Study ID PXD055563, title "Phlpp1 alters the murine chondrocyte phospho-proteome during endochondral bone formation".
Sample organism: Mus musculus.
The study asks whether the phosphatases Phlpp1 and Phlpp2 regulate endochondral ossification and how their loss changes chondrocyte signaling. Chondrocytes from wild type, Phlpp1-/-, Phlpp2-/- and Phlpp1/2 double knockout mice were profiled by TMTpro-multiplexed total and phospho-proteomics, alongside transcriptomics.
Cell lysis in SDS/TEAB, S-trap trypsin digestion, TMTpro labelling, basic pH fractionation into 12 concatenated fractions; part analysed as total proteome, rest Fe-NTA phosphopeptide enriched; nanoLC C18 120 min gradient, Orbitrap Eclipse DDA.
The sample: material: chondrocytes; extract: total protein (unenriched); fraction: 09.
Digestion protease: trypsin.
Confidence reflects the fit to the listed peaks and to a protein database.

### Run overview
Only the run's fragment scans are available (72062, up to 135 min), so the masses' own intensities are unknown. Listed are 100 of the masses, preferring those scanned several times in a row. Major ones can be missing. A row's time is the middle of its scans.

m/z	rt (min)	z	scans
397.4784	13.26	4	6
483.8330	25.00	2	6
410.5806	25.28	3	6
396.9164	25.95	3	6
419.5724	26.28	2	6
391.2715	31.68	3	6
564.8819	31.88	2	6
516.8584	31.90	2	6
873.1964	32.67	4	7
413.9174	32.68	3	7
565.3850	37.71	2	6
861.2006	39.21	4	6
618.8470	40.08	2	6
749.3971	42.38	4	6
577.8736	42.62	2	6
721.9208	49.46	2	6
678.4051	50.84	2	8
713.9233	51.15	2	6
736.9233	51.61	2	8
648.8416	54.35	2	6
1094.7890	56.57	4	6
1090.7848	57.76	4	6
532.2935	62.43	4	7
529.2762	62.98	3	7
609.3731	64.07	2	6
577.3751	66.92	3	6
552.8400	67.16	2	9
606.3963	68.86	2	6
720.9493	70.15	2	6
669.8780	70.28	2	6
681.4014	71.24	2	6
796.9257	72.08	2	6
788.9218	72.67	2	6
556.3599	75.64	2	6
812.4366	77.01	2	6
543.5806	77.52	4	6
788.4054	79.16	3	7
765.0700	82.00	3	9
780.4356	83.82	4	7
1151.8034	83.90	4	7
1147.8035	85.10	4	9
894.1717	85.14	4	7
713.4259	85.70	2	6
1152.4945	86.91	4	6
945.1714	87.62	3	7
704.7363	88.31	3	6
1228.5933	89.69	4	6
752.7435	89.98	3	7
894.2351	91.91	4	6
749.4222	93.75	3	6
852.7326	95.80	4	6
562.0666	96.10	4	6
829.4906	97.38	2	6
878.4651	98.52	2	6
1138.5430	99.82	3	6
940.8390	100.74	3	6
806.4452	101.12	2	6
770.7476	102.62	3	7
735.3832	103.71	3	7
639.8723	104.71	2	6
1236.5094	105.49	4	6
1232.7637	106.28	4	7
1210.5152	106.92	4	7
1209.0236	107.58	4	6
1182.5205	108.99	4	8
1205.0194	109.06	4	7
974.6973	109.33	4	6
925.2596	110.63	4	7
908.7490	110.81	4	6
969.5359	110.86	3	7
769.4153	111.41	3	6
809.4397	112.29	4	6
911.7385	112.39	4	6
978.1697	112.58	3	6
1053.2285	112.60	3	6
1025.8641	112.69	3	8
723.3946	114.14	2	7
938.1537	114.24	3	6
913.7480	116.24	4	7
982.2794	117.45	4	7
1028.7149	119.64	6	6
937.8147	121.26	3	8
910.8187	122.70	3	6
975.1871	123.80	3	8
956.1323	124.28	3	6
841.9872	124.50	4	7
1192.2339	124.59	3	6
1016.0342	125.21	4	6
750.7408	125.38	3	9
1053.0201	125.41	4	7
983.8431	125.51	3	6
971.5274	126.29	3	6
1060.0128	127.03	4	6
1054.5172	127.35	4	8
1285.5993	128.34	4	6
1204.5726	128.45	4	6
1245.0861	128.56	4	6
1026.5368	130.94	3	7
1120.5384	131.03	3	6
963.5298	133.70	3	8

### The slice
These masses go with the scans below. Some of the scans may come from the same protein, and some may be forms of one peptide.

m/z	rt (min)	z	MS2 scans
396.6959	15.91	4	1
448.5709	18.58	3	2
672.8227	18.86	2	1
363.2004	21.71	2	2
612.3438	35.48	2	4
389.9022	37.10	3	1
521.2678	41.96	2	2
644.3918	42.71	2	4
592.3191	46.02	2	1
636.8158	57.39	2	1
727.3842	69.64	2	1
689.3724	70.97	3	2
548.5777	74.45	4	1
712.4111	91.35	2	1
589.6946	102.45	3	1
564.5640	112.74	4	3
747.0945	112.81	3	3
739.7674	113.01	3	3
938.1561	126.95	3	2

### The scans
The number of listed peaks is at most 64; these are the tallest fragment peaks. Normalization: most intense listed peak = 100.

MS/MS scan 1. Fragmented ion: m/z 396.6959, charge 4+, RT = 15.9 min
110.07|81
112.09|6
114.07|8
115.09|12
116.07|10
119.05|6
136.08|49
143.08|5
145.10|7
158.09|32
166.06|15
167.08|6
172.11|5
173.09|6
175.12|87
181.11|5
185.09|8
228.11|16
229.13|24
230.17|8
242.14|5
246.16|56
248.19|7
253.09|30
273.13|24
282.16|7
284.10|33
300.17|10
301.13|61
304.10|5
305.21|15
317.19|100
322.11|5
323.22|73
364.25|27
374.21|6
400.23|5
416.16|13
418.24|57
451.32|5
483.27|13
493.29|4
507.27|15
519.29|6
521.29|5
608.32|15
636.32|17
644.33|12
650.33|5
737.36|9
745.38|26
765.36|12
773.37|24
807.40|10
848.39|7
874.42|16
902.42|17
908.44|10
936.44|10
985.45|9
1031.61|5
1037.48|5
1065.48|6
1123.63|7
Possible identities:
  [+304.2071]-YHDSEETTAAR (confident)
Matched peaks:
ion	m/z
imm H	110.07
imm R-NH3	112.09
internal AA-CO	115.09
imm Y	136.08
internal AA	143.08
internal TA-CO	145.10
y1-NH3	158.09
internal TA	173.09
y1	175.12
y2-NH3	229.13
y2	246.16
internal HD	253.09
y3-NH3	300.17
tag ion	305.21
y3	317.19
y4-H2O	400.23
y4	418.24
y5	519.29
b4	807.40
a5	908.44
b5	936.44
a6	1037.48
b6	1065.48

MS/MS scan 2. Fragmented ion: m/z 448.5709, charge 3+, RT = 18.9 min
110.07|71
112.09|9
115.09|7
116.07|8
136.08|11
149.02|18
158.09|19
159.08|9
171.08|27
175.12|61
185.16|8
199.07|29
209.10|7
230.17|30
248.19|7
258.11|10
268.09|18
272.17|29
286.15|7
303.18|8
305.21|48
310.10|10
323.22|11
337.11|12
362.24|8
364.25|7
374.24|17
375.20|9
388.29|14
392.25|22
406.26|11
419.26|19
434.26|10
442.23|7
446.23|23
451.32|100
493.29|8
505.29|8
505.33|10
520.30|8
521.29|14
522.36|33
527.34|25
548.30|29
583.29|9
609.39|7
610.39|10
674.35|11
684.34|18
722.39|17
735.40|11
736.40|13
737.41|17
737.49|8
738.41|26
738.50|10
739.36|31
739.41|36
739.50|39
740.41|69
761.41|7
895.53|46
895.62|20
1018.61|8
Possible identities:
  [+304.2071]-NEVNHAAER (confident)
Matched peaks:
ion	m/z
imm H	110.07
imm R-NH3	112.09
y1-NH3	158.09
y1	175.12
y2-H2O	286.15
tag ion	305.21
y3	375.20
b1	419.26
y4	446.23
a2	520.30
b2	548.30
y5	583.29
b4	761.41

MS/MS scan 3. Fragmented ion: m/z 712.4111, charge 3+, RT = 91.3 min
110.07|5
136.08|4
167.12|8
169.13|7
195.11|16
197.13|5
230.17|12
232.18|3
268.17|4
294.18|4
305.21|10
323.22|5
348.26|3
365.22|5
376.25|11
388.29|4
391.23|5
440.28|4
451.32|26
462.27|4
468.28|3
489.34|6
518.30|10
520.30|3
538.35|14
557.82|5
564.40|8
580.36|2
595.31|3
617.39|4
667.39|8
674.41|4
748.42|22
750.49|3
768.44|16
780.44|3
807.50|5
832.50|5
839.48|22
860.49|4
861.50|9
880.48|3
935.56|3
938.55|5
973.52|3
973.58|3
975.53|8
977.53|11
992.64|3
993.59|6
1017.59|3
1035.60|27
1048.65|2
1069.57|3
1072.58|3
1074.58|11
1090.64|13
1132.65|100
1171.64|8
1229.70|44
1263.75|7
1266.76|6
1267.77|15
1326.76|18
Possible identities:
  [+304.2071]-TGGLDLPSPPSGTSLK[+304.2071] (probable)
Matched peaks:
ion	m/z
tag ion	305.21
y1	451.32
b3	520.30
y2	564.40
b5	748.42
b6	861.50
y7	993.59
y8	1090.64

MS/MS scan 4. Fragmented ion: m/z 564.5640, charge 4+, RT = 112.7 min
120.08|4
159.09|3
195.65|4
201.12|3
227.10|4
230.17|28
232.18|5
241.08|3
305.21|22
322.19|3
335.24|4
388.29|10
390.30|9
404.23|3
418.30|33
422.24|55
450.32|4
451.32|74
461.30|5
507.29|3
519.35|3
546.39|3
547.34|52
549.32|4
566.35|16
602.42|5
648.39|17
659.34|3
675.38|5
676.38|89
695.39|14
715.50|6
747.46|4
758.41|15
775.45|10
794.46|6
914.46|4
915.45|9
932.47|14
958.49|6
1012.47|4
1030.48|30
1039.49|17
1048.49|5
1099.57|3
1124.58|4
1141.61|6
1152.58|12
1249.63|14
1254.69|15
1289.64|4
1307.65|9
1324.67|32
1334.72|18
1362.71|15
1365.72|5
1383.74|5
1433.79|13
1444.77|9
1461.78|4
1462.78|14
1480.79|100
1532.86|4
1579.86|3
Possible identities:
  [+304.2071]-IEEVPELPLVVEDK[+304.2071] + a calcium ion in place of two protons (+37.947 Da) (site open) (probable)
Matched peaks:
ion	m/z
tag ion	305.21
a1	390.30
b1	418.30
y1	451.32
a2	519.35
b2	547.34
y2-NH3	549.32
y2	566.35
a3	648.39
b3	676.38
y3	695.39
a4	747.46
b4	775.45
y4	794.46
b6	1039.49
a7	1124.58
b7	1152.58
b8	1249.63
a9	1334.72
b9	1362.71
y9-H2O	1365.72
y9	1383.74
a10	1433.79
b10	1461.78
y10-H2O	1462.78
y10	1480.79
y11	1579.86

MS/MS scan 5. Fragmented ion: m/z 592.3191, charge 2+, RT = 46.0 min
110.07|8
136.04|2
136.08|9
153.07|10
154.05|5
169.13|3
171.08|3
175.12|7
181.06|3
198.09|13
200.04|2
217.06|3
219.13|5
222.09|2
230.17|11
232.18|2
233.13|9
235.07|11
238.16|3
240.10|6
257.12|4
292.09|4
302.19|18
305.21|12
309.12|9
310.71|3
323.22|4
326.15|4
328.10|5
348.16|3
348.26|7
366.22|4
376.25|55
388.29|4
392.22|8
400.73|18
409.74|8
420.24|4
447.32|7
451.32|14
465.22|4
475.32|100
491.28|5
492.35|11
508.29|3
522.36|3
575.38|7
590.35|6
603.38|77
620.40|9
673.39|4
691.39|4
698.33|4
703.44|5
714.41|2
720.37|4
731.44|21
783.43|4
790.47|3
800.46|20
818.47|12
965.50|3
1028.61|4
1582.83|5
Possible identities:
  [+304.2071]-AVQQSM[+15.9949]LS (confident)
Matched peaks:
ion	m/z
internal SM[+15.9949]-H2O	217.06
y2	219.13
internal SM[+15.9949]	235.07
internal QQ	257.12
tag ion	305.21
y3-H2O	348.16
a1	348.26
b1	376.25
a2	447.32
b2	475.32
a3	575.38
b3	603.38
a4	703.44
b4-NH3	714.41
b4	731.44
a5	790.47
b5-H2O	800.46
b5	818.47
b6	965.50

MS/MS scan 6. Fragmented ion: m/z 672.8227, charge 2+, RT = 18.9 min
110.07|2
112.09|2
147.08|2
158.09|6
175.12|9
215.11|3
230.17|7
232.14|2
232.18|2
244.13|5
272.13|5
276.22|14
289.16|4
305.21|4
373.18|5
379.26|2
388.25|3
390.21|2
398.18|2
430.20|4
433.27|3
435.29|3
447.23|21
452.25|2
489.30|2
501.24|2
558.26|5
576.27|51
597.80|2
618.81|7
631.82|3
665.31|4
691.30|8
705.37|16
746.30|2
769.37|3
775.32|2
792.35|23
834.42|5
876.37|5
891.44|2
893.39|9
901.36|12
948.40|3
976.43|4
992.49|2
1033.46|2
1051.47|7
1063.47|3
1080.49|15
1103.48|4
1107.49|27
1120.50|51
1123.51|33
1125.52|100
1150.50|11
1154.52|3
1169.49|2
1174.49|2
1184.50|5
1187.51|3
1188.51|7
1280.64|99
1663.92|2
Possible identities:
  [+304.2071]-M[+15.9949]TTDEGTGGR (confident)
Matched peaks:
ion	m/z
imm R-NH3	112.09
y1-NH3	158.09
y1	175.12
y2-NH3	215.11
y2	232.14
y3-NH3	272.13
y3	289.16
tag ion	305.21
y4-NH3	373.18
y4	390.21
y5-NH3	430.20
y5	447.23
b1	452.25
b2-CH4SO	489.30
y6-H2O	558.26
y6	576.27
y7	691.30
b4-CH4SO	705.37
b4	769.37
y8-NH3	775.32
y8	792.35
b5-CH4SO	834.42
y9-NH3	876.37
b6-CH4SO	891.44
y9	893.39
b7-CH4SO	992.49

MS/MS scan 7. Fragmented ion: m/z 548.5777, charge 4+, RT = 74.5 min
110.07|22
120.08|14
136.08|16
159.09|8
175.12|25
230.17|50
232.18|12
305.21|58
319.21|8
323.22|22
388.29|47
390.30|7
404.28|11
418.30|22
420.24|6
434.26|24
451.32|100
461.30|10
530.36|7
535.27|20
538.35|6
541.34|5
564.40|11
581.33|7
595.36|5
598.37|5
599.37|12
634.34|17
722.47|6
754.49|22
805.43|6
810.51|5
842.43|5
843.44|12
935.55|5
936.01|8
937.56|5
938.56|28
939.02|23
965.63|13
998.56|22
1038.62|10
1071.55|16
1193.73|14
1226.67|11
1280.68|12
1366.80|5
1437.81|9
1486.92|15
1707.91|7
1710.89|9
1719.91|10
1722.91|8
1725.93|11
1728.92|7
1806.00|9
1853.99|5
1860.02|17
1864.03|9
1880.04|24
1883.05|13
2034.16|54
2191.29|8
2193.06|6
Possible identities:
  [+304.2071]-LK[+304.2071]DIDEDFK[+304.2071]R (confident)
Matched peaks:
ion	m/z
imm F	120.08
y1	175.12
tag ion	305.21
a1	390.30
b1	418.30
y3	754.49
b3	965.63
y5	998.56
b5	1193.73
y7	1226.67
b7	1437.81
parent	2191.29

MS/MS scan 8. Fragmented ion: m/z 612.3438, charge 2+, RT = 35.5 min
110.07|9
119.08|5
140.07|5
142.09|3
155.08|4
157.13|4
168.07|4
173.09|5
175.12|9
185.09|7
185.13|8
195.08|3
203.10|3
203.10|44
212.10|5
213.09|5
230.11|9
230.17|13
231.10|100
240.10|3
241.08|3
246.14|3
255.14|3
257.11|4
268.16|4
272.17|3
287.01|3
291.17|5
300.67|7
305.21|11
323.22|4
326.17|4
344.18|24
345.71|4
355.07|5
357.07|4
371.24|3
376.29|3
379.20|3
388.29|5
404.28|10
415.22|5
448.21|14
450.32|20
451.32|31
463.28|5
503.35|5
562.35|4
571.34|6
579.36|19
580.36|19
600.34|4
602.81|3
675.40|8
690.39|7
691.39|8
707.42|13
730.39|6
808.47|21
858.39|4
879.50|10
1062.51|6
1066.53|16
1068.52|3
Possible identities: unknown

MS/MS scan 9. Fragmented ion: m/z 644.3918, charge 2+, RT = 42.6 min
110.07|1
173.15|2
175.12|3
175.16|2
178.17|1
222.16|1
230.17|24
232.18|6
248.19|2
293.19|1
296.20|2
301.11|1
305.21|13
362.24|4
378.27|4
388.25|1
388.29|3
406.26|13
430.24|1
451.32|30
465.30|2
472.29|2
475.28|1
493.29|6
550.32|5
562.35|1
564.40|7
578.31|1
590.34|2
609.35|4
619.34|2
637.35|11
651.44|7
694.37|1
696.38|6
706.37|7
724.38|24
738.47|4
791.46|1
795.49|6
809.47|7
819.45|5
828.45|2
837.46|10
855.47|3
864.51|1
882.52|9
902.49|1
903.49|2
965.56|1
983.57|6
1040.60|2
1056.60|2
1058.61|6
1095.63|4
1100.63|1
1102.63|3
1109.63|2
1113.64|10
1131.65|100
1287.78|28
Possible identities:
  [+304.2071]-TSGSSIK[+304.2071] (confident)
Matched peaks:
ion	m/z
tag ion	305.21
a1	378.27
b1	406.26
y1	451.32
a2	465.30
b2-H2O	475.28
b2	493.29
b3	550.32
y2	564.40
a4	609.35
b4-H2O	619.34
b4	637.35
y3	651.44
a5	696.38
b5-H2O	706.37
b5	724.38
y4	738.47
y5	795.49
a6	809.47
b6-H2O	819.45
b6	837.46
y6-H2O	864.51
y6	882.52
parent	1287.78

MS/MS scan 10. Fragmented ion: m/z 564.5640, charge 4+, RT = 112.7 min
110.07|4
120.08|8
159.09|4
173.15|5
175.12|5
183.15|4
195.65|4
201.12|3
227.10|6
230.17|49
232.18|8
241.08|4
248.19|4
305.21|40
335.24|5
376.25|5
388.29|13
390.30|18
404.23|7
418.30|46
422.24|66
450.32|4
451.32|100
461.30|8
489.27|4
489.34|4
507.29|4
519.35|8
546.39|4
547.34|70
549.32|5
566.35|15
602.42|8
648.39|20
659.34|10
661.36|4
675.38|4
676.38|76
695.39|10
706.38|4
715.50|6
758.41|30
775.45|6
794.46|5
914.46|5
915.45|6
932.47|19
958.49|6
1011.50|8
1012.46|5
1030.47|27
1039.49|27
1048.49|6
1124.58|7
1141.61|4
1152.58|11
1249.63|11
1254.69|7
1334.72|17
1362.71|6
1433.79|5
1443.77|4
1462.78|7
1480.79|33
The same precursor as scan 4 and at about the same time. Recurring here: that scan's b7, b8, b9, y1, y2, y3, y4 and y10.
Possible identities:
  [+304.2071]-IEEVPELPLVVEDK[+304.2071] with a calcium ion in place of two protons (+37.947 Da); the site is not settled (probable)
Matched peaks:
ion	m/z
tag ion	305.21
a1	390.30
b1	418.30
y1	451.32
a2	519.35
b2	547.34
y2-NH3	549.32
y2	566.35
a3	648.39
b3	676.38
y3	695.39
b4	775.45
y4	794.46
a6	1011.50
b6	1039.49
a7	1124.58
b7	1152.58
b8	1249.63
a9	1334.72
b9	1362.71
b10-H2O	1443.77
y10-H2O	1462.78
y10	1480.79

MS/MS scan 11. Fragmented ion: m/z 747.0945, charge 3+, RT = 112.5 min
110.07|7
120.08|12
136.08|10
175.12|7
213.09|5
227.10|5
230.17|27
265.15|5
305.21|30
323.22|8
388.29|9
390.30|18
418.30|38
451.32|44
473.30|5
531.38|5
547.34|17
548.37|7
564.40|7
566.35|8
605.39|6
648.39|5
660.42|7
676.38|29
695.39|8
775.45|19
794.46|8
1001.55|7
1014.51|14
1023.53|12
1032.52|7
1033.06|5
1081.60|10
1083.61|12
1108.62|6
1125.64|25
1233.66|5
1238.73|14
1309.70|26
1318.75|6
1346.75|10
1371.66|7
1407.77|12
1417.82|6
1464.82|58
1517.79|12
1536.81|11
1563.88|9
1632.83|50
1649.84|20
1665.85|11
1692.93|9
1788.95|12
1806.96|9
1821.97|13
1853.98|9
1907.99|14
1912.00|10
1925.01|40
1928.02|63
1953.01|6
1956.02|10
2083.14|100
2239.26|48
Possible identities: unassigned

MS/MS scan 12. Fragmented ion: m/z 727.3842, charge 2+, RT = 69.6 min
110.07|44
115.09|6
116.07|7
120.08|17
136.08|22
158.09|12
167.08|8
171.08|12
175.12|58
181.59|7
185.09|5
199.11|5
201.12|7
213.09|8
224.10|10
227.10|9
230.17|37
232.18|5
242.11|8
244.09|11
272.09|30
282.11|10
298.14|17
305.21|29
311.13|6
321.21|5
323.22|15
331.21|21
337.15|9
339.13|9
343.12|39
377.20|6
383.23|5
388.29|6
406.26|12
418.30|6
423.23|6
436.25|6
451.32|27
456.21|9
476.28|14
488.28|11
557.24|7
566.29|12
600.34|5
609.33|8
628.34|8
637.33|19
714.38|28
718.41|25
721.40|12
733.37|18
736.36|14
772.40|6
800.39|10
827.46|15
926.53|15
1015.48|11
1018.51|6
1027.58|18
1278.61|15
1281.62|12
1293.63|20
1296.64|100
Possible identities:
  [+304.2071]-MGQDLETSLR (probable)
Matched peaks:
ion	m/z
y1-NH3	158.09
y1	175.12
tag ion	305.21
b1	436.25
y4	476.28
y6	718.41
b4	736.36
y9	1018.51

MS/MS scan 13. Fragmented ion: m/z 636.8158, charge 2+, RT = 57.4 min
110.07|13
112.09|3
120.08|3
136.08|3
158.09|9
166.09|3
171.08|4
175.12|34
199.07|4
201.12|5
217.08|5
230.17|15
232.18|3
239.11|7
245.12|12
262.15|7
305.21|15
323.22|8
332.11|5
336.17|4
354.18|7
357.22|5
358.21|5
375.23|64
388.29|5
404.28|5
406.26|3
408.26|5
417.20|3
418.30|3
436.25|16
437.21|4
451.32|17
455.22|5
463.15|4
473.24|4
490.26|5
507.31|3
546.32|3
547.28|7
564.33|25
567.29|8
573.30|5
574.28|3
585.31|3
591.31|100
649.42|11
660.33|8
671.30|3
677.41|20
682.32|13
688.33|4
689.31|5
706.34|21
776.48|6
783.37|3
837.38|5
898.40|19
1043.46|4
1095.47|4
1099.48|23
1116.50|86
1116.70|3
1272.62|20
Possible identities:
  [+304.2071]-MMN[+0.9840]TDLSR (confident)
Matched peaks:
ion	m/z
imm R-NH3	112.09
y1-NH3	158.09
y1	175.12
internal N[+0.9840]T-H2O	199.07
internal LS	201.12
internal N[+0.9840]T	217.08
y2-NH3	245.12
y2	262.15
tag ion	305.21
internal N[+0.9840]TD	332.11
y3-H2O	357.22
y3-NH3	358.21
y3	375.23
a1	408.26
internal TDLS	417.20
b1	436.25
internal MN[+0.9840]TD	463.15
y4-NH3	473.24
y4	490.26
b2	567.29
y5-H2O	573.30
y5-NH3	574.28
y5	591.31
b3	682.32
y6-H2O	688.33
y6-NH3	689.31
y6	706.34
b4	783.37
y7	837.38
b5	898.40
parent	1272.62

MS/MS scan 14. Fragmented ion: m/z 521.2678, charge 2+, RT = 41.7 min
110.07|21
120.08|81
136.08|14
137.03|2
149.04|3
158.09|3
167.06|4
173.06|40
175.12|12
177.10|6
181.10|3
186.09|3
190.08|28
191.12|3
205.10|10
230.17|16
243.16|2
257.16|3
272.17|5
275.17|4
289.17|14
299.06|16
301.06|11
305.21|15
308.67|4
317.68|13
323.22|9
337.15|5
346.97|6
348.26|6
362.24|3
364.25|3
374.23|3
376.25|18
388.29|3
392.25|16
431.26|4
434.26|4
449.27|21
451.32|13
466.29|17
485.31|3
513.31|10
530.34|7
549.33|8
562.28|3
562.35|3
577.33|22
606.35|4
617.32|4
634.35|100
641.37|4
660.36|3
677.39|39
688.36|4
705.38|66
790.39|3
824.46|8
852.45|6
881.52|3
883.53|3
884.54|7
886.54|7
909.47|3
Possible identities:
  [+304.2071]-SGQGAFGN (confident)
Matched peaks:
ion	m/z
imm F	120.08
internal GQ-CO	158.09
y2-NH3	173.06
internal FG-CO	177.10
internal GQ	186.09
y2	190.08
internal FG	205.10
tag ion	305.21
y3	337.15
a1	364.25
b1	392.25
b2-H2O	431.26
b2	449.27
a3	549.33
b3	577.33
a4	606.35
b4-NH3	617.32
b4	634.35
a5	677.39
b5-NH3	688.36
b5	705.38
a6	824.46
b6	852.45
b7	909.47

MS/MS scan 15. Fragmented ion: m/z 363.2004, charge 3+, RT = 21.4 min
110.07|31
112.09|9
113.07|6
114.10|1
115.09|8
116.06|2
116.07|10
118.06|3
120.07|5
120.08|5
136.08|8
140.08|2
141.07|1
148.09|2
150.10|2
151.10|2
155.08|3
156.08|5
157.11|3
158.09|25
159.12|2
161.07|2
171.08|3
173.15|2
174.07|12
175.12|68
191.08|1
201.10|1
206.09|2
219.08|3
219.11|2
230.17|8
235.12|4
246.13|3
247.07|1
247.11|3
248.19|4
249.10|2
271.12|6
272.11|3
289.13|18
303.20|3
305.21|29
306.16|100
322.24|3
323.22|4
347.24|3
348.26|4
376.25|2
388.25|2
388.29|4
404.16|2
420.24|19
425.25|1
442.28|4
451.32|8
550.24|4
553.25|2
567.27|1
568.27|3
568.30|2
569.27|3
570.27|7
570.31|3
Possible identities: unidentified

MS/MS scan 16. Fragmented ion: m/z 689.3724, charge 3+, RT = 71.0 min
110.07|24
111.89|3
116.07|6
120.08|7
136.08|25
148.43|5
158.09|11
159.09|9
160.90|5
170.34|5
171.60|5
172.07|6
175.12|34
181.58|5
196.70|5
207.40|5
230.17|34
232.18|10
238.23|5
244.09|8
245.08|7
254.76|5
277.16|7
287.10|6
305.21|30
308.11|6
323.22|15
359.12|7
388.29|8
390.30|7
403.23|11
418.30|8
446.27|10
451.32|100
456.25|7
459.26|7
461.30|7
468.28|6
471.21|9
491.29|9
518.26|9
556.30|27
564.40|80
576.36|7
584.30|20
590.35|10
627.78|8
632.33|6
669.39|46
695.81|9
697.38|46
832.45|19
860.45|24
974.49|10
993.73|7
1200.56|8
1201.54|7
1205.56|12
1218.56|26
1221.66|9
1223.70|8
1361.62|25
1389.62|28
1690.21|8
Possible identities:
  RGPC[+57.0215]IIYNEDNGIIK[+304.2071] (confident)
Matched peaks:
ion	m/z
imm Y	136.08
internal NG	172.07
internal NE	244.09
internal ED	245.08
internal IY	277.16
internal DNG	287.10
tag ion	305.21
internal NED	359.12
y1	451.32
b4	471.21
a5	556.30
y2	564.40
b5	584.30
a6	669.39
b6	697.38
a7	832.45
b7	860.45
b8	974.49
b10-NH3	1201.54
b10	1218.56
a12	1361.62
b12	1389.62

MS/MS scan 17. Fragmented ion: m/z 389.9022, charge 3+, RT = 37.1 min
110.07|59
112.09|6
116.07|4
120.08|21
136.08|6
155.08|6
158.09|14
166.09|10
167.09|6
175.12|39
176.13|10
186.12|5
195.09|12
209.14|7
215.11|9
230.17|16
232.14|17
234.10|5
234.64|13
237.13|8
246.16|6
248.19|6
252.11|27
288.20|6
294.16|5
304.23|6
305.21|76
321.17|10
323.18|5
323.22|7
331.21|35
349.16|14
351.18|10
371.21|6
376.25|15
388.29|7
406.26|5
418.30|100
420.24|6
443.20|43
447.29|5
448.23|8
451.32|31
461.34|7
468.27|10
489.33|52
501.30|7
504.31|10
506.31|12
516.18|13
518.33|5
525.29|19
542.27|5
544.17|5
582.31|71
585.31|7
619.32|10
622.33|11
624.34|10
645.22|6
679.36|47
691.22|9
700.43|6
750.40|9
Possible identities:
  [+304.2071]-LAPGGHVGR (confident)
Matched peaks:
ion	m/z
imm H	110.07
imm R-NH3	112.09
internal PG	155.08
y1-NH3	158.09
internal GH-CO	167.09
y1	175.12
internal GH	195.09
internal HV-CO	209.14
y2-NH3	215.11
y2	232.14
y4(2+)	234.64
internal HV	237.13
internal GGH	252.11
internal GHV	294.16
tag ion	305.21
y3	331.21
internal PGGH	349.16
internal GGHV	351.18
b1	418.30
internal PGGHV	448.23
a2	461.34
y4	468.27
b2	489.33
y5	525.29
y6	582.31
y7	679.36
b5	700.43
y8	750.40

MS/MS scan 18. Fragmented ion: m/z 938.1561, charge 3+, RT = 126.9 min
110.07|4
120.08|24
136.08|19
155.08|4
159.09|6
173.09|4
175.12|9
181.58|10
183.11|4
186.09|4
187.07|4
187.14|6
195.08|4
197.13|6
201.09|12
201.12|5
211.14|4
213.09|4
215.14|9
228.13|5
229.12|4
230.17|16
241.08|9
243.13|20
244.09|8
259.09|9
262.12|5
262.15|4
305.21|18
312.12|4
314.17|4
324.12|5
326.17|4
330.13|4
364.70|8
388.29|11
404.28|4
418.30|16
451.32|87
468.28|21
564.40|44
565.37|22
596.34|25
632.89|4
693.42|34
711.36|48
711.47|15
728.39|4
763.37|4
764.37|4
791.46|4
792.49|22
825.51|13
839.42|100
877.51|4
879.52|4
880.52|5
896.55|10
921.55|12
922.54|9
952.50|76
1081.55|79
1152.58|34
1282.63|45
Possible identities:
  [+304.2071]-YQDQLEAEIEETYANFIK[+304.2071] (confident)
Matched peaks:
ion	m/z
imm F	120.08
imm Y	136.08
internal EA-CO	173.09
internal AN	186.09
internal EA	201.09
internal LE-CO	215.14
internal LE	243.13
internal QD	244.09
internal NF	262.12
tag ion	305.21
internal EAE-H2O	312.12
internal LEA	314.17
internal EAE	330.13
y1	451.32
b1	468.28
y2	564.40
b2	596.34
b3	711.36
y3	711.47
y4	825.51
b4	839.42
y5-NH3	879.52
y5-NH3+i	880.52
y5	896.55
b5	952.50
b6	1081.55
b7	1152.58

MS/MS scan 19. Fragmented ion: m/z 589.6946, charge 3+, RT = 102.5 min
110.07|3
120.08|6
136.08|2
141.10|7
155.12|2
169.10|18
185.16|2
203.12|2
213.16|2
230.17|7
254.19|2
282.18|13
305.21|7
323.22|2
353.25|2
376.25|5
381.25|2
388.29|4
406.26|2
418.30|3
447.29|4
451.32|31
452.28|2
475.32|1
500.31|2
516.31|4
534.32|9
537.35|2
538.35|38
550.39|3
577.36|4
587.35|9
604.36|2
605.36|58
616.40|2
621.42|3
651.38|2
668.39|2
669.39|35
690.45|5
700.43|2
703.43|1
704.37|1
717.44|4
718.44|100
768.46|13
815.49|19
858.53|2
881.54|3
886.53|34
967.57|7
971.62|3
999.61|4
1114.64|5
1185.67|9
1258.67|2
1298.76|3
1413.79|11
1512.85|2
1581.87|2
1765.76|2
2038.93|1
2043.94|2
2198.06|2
Possible identities:
  [+304.2071]-AASALPALVMSK[+304.2071] (confident)
Matched peaks:
ion	m/z
internal PA-CO	141.10
internal PA	169.10
internal LV-CO	185.16
internal LV	213.16
internal ALP	282.18
tag ion	305.21
b1	376.25
internal PALV	381.25
b2	447.29
y1	451.32
b3-H2O	516.31
b3	534.32
y2	538.35
a4	577.36
b4-H2O	587.35
b4	605.36
y3-H2O	651.38
y3	669.39
a5	690.45
b5-H2O	700.43
b5	718.44
y4	768.46
b6	815.49
a7	858.53
y5	881.54
b7	886.53
a8	971.62
b8	999.61

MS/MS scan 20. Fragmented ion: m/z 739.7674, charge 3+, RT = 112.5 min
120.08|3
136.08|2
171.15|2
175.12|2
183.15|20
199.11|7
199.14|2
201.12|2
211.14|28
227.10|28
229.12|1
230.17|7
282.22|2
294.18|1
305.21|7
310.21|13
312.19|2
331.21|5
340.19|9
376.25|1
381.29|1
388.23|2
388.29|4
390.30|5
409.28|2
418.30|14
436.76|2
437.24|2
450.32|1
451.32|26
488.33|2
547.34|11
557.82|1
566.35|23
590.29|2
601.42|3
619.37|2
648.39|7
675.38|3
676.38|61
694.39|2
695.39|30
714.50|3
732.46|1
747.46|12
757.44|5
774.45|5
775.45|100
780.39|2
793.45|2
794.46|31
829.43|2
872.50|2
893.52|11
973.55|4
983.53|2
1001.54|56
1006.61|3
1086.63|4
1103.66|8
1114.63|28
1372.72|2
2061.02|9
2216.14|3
Relative to scan 4, this peptide measures about 37.95 Da lighter. Shared peaks include that scan's b1, b2, b3, b4, y1, y2, y3 and y4. Shifted by that mass: that scan's b6 to 1001.54, b7 to 1114.63.
Possible identities:
  [+304.2071]-IEEVPELPLVVEDK[+304.2071] (confident)
Matched peaks:
ion	m/z
internal VV-CO	171.15
internal LP-CO	183.15
internal PE-CO	199.11
internal VV	199.14
internal EV-CO	201.12
internal LP	211.14
internal PE	227.10
internal EV	229.12
tag ion	305.21
internal PLV	310.21
internal PEL	340.19
a1	390.30
internal PLVV	409.28
b1	418.30
internal PELP	437.24
y1	451.32
b2	547.34
y2	566.35
a3	648.39
b3	676.38
y3	695.39
a4	747.46
b4-H2O	757.44
b4	775.45
y4	794.46
b5	872.50
y5	893.52
a6	973.55
b6-H2O	983.53
b6	1001.54
y6	1006.61
y7-NH3	1086.63
y7	1103.66
b7	1114.63

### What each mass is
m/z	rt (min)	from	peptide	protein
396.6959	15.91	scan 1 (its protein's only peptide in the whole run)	[+304.2071]-YHDSEETTAAR	Dctd (rests on one peptide)
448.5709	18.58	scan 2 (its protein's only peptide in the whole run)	[+304.2071]-NEVNHAAER	Lrrc1 (rests on one peptide)
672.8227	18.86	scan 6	[+304.2071]-M[+15.9949]TTDEGTGGR	Pcolce
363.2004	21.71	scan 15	unlabelled	-
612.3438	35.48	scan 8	unlabelled	-
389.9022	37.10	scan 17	[+304.2071]-LAPGGHVGR	Rpl4
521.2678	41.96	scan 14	[+304.2071]-SGQGAFGN	Rpl4
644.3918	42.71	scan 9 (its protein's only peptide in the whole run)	[+304.2071]-TSGSSIK[+304.2071]	Atp5f1e (rests on one peptide)
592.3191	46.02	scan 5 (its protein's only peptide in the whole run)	[+304.2071]-AVQQSM[+15.9949]LS	Tax1bp3 (rests on one peptide)
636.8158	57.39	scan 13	[+304.2071]-MMN[+0.9840]TDLSR	Rpl4
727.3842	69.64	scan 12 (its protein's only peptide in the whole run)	[+304.2071]-MGQDLETSLR	Slfn9 (rests on one peptide)
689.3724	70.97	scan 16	RGPC[+57.0215]IIYNEDNGIIK[+304.2071]	Rpl4
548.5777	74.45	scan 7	[+304.2071]-LK[+304.2071]DIDEDFK[+304.2071]R	Atl2
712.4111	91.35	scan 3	[+304.2071]-TGGLDLPSPPSGTSLK[+304.2071]	Pcolce
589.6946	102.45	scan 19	[+304.2071]-AASALPALVMSK[+304.2071]	Rpl4
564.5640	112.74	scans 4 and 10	[+304.2071]-IEEVPELPLVVEDK[+304.2071] + a calcium ion in place of two protons (+37.947 Da) (site open)	Rpl4
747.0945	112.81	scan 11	unlabelled	-
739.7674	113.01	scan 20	[+304.2071]-IEEVPELPLVVEDK[+304.2071]	Rpl4
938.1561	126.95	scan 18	[+304.2071]-YQDQLEAEIEETYANFIK[+304.2071]	Atl2

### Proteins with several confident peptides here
- Scans 3 and 6: 2 peptides of Procollagen C-endopeptidase enhancer 1 (Pcolce, Q61398). These scans cover residues 130-139 and 389-404 of its 468 residues.
- Scans 4, 10, 13, 14, 16, 17, 19 and 20: 6 peptides of Large ribosomal subunit protein uL4 (Rpl4, Q9D8E6). These scans cover residues 87-94, 129-140, 144-157, 205-219, 240-248 and 284-291 of its 419 residues.
- Scans 7 and 18: 2 peptides of Atlastin-2 (Atl2, Q6PA06). These scans cover residues 313-322 and 444-461 of its 583 residues.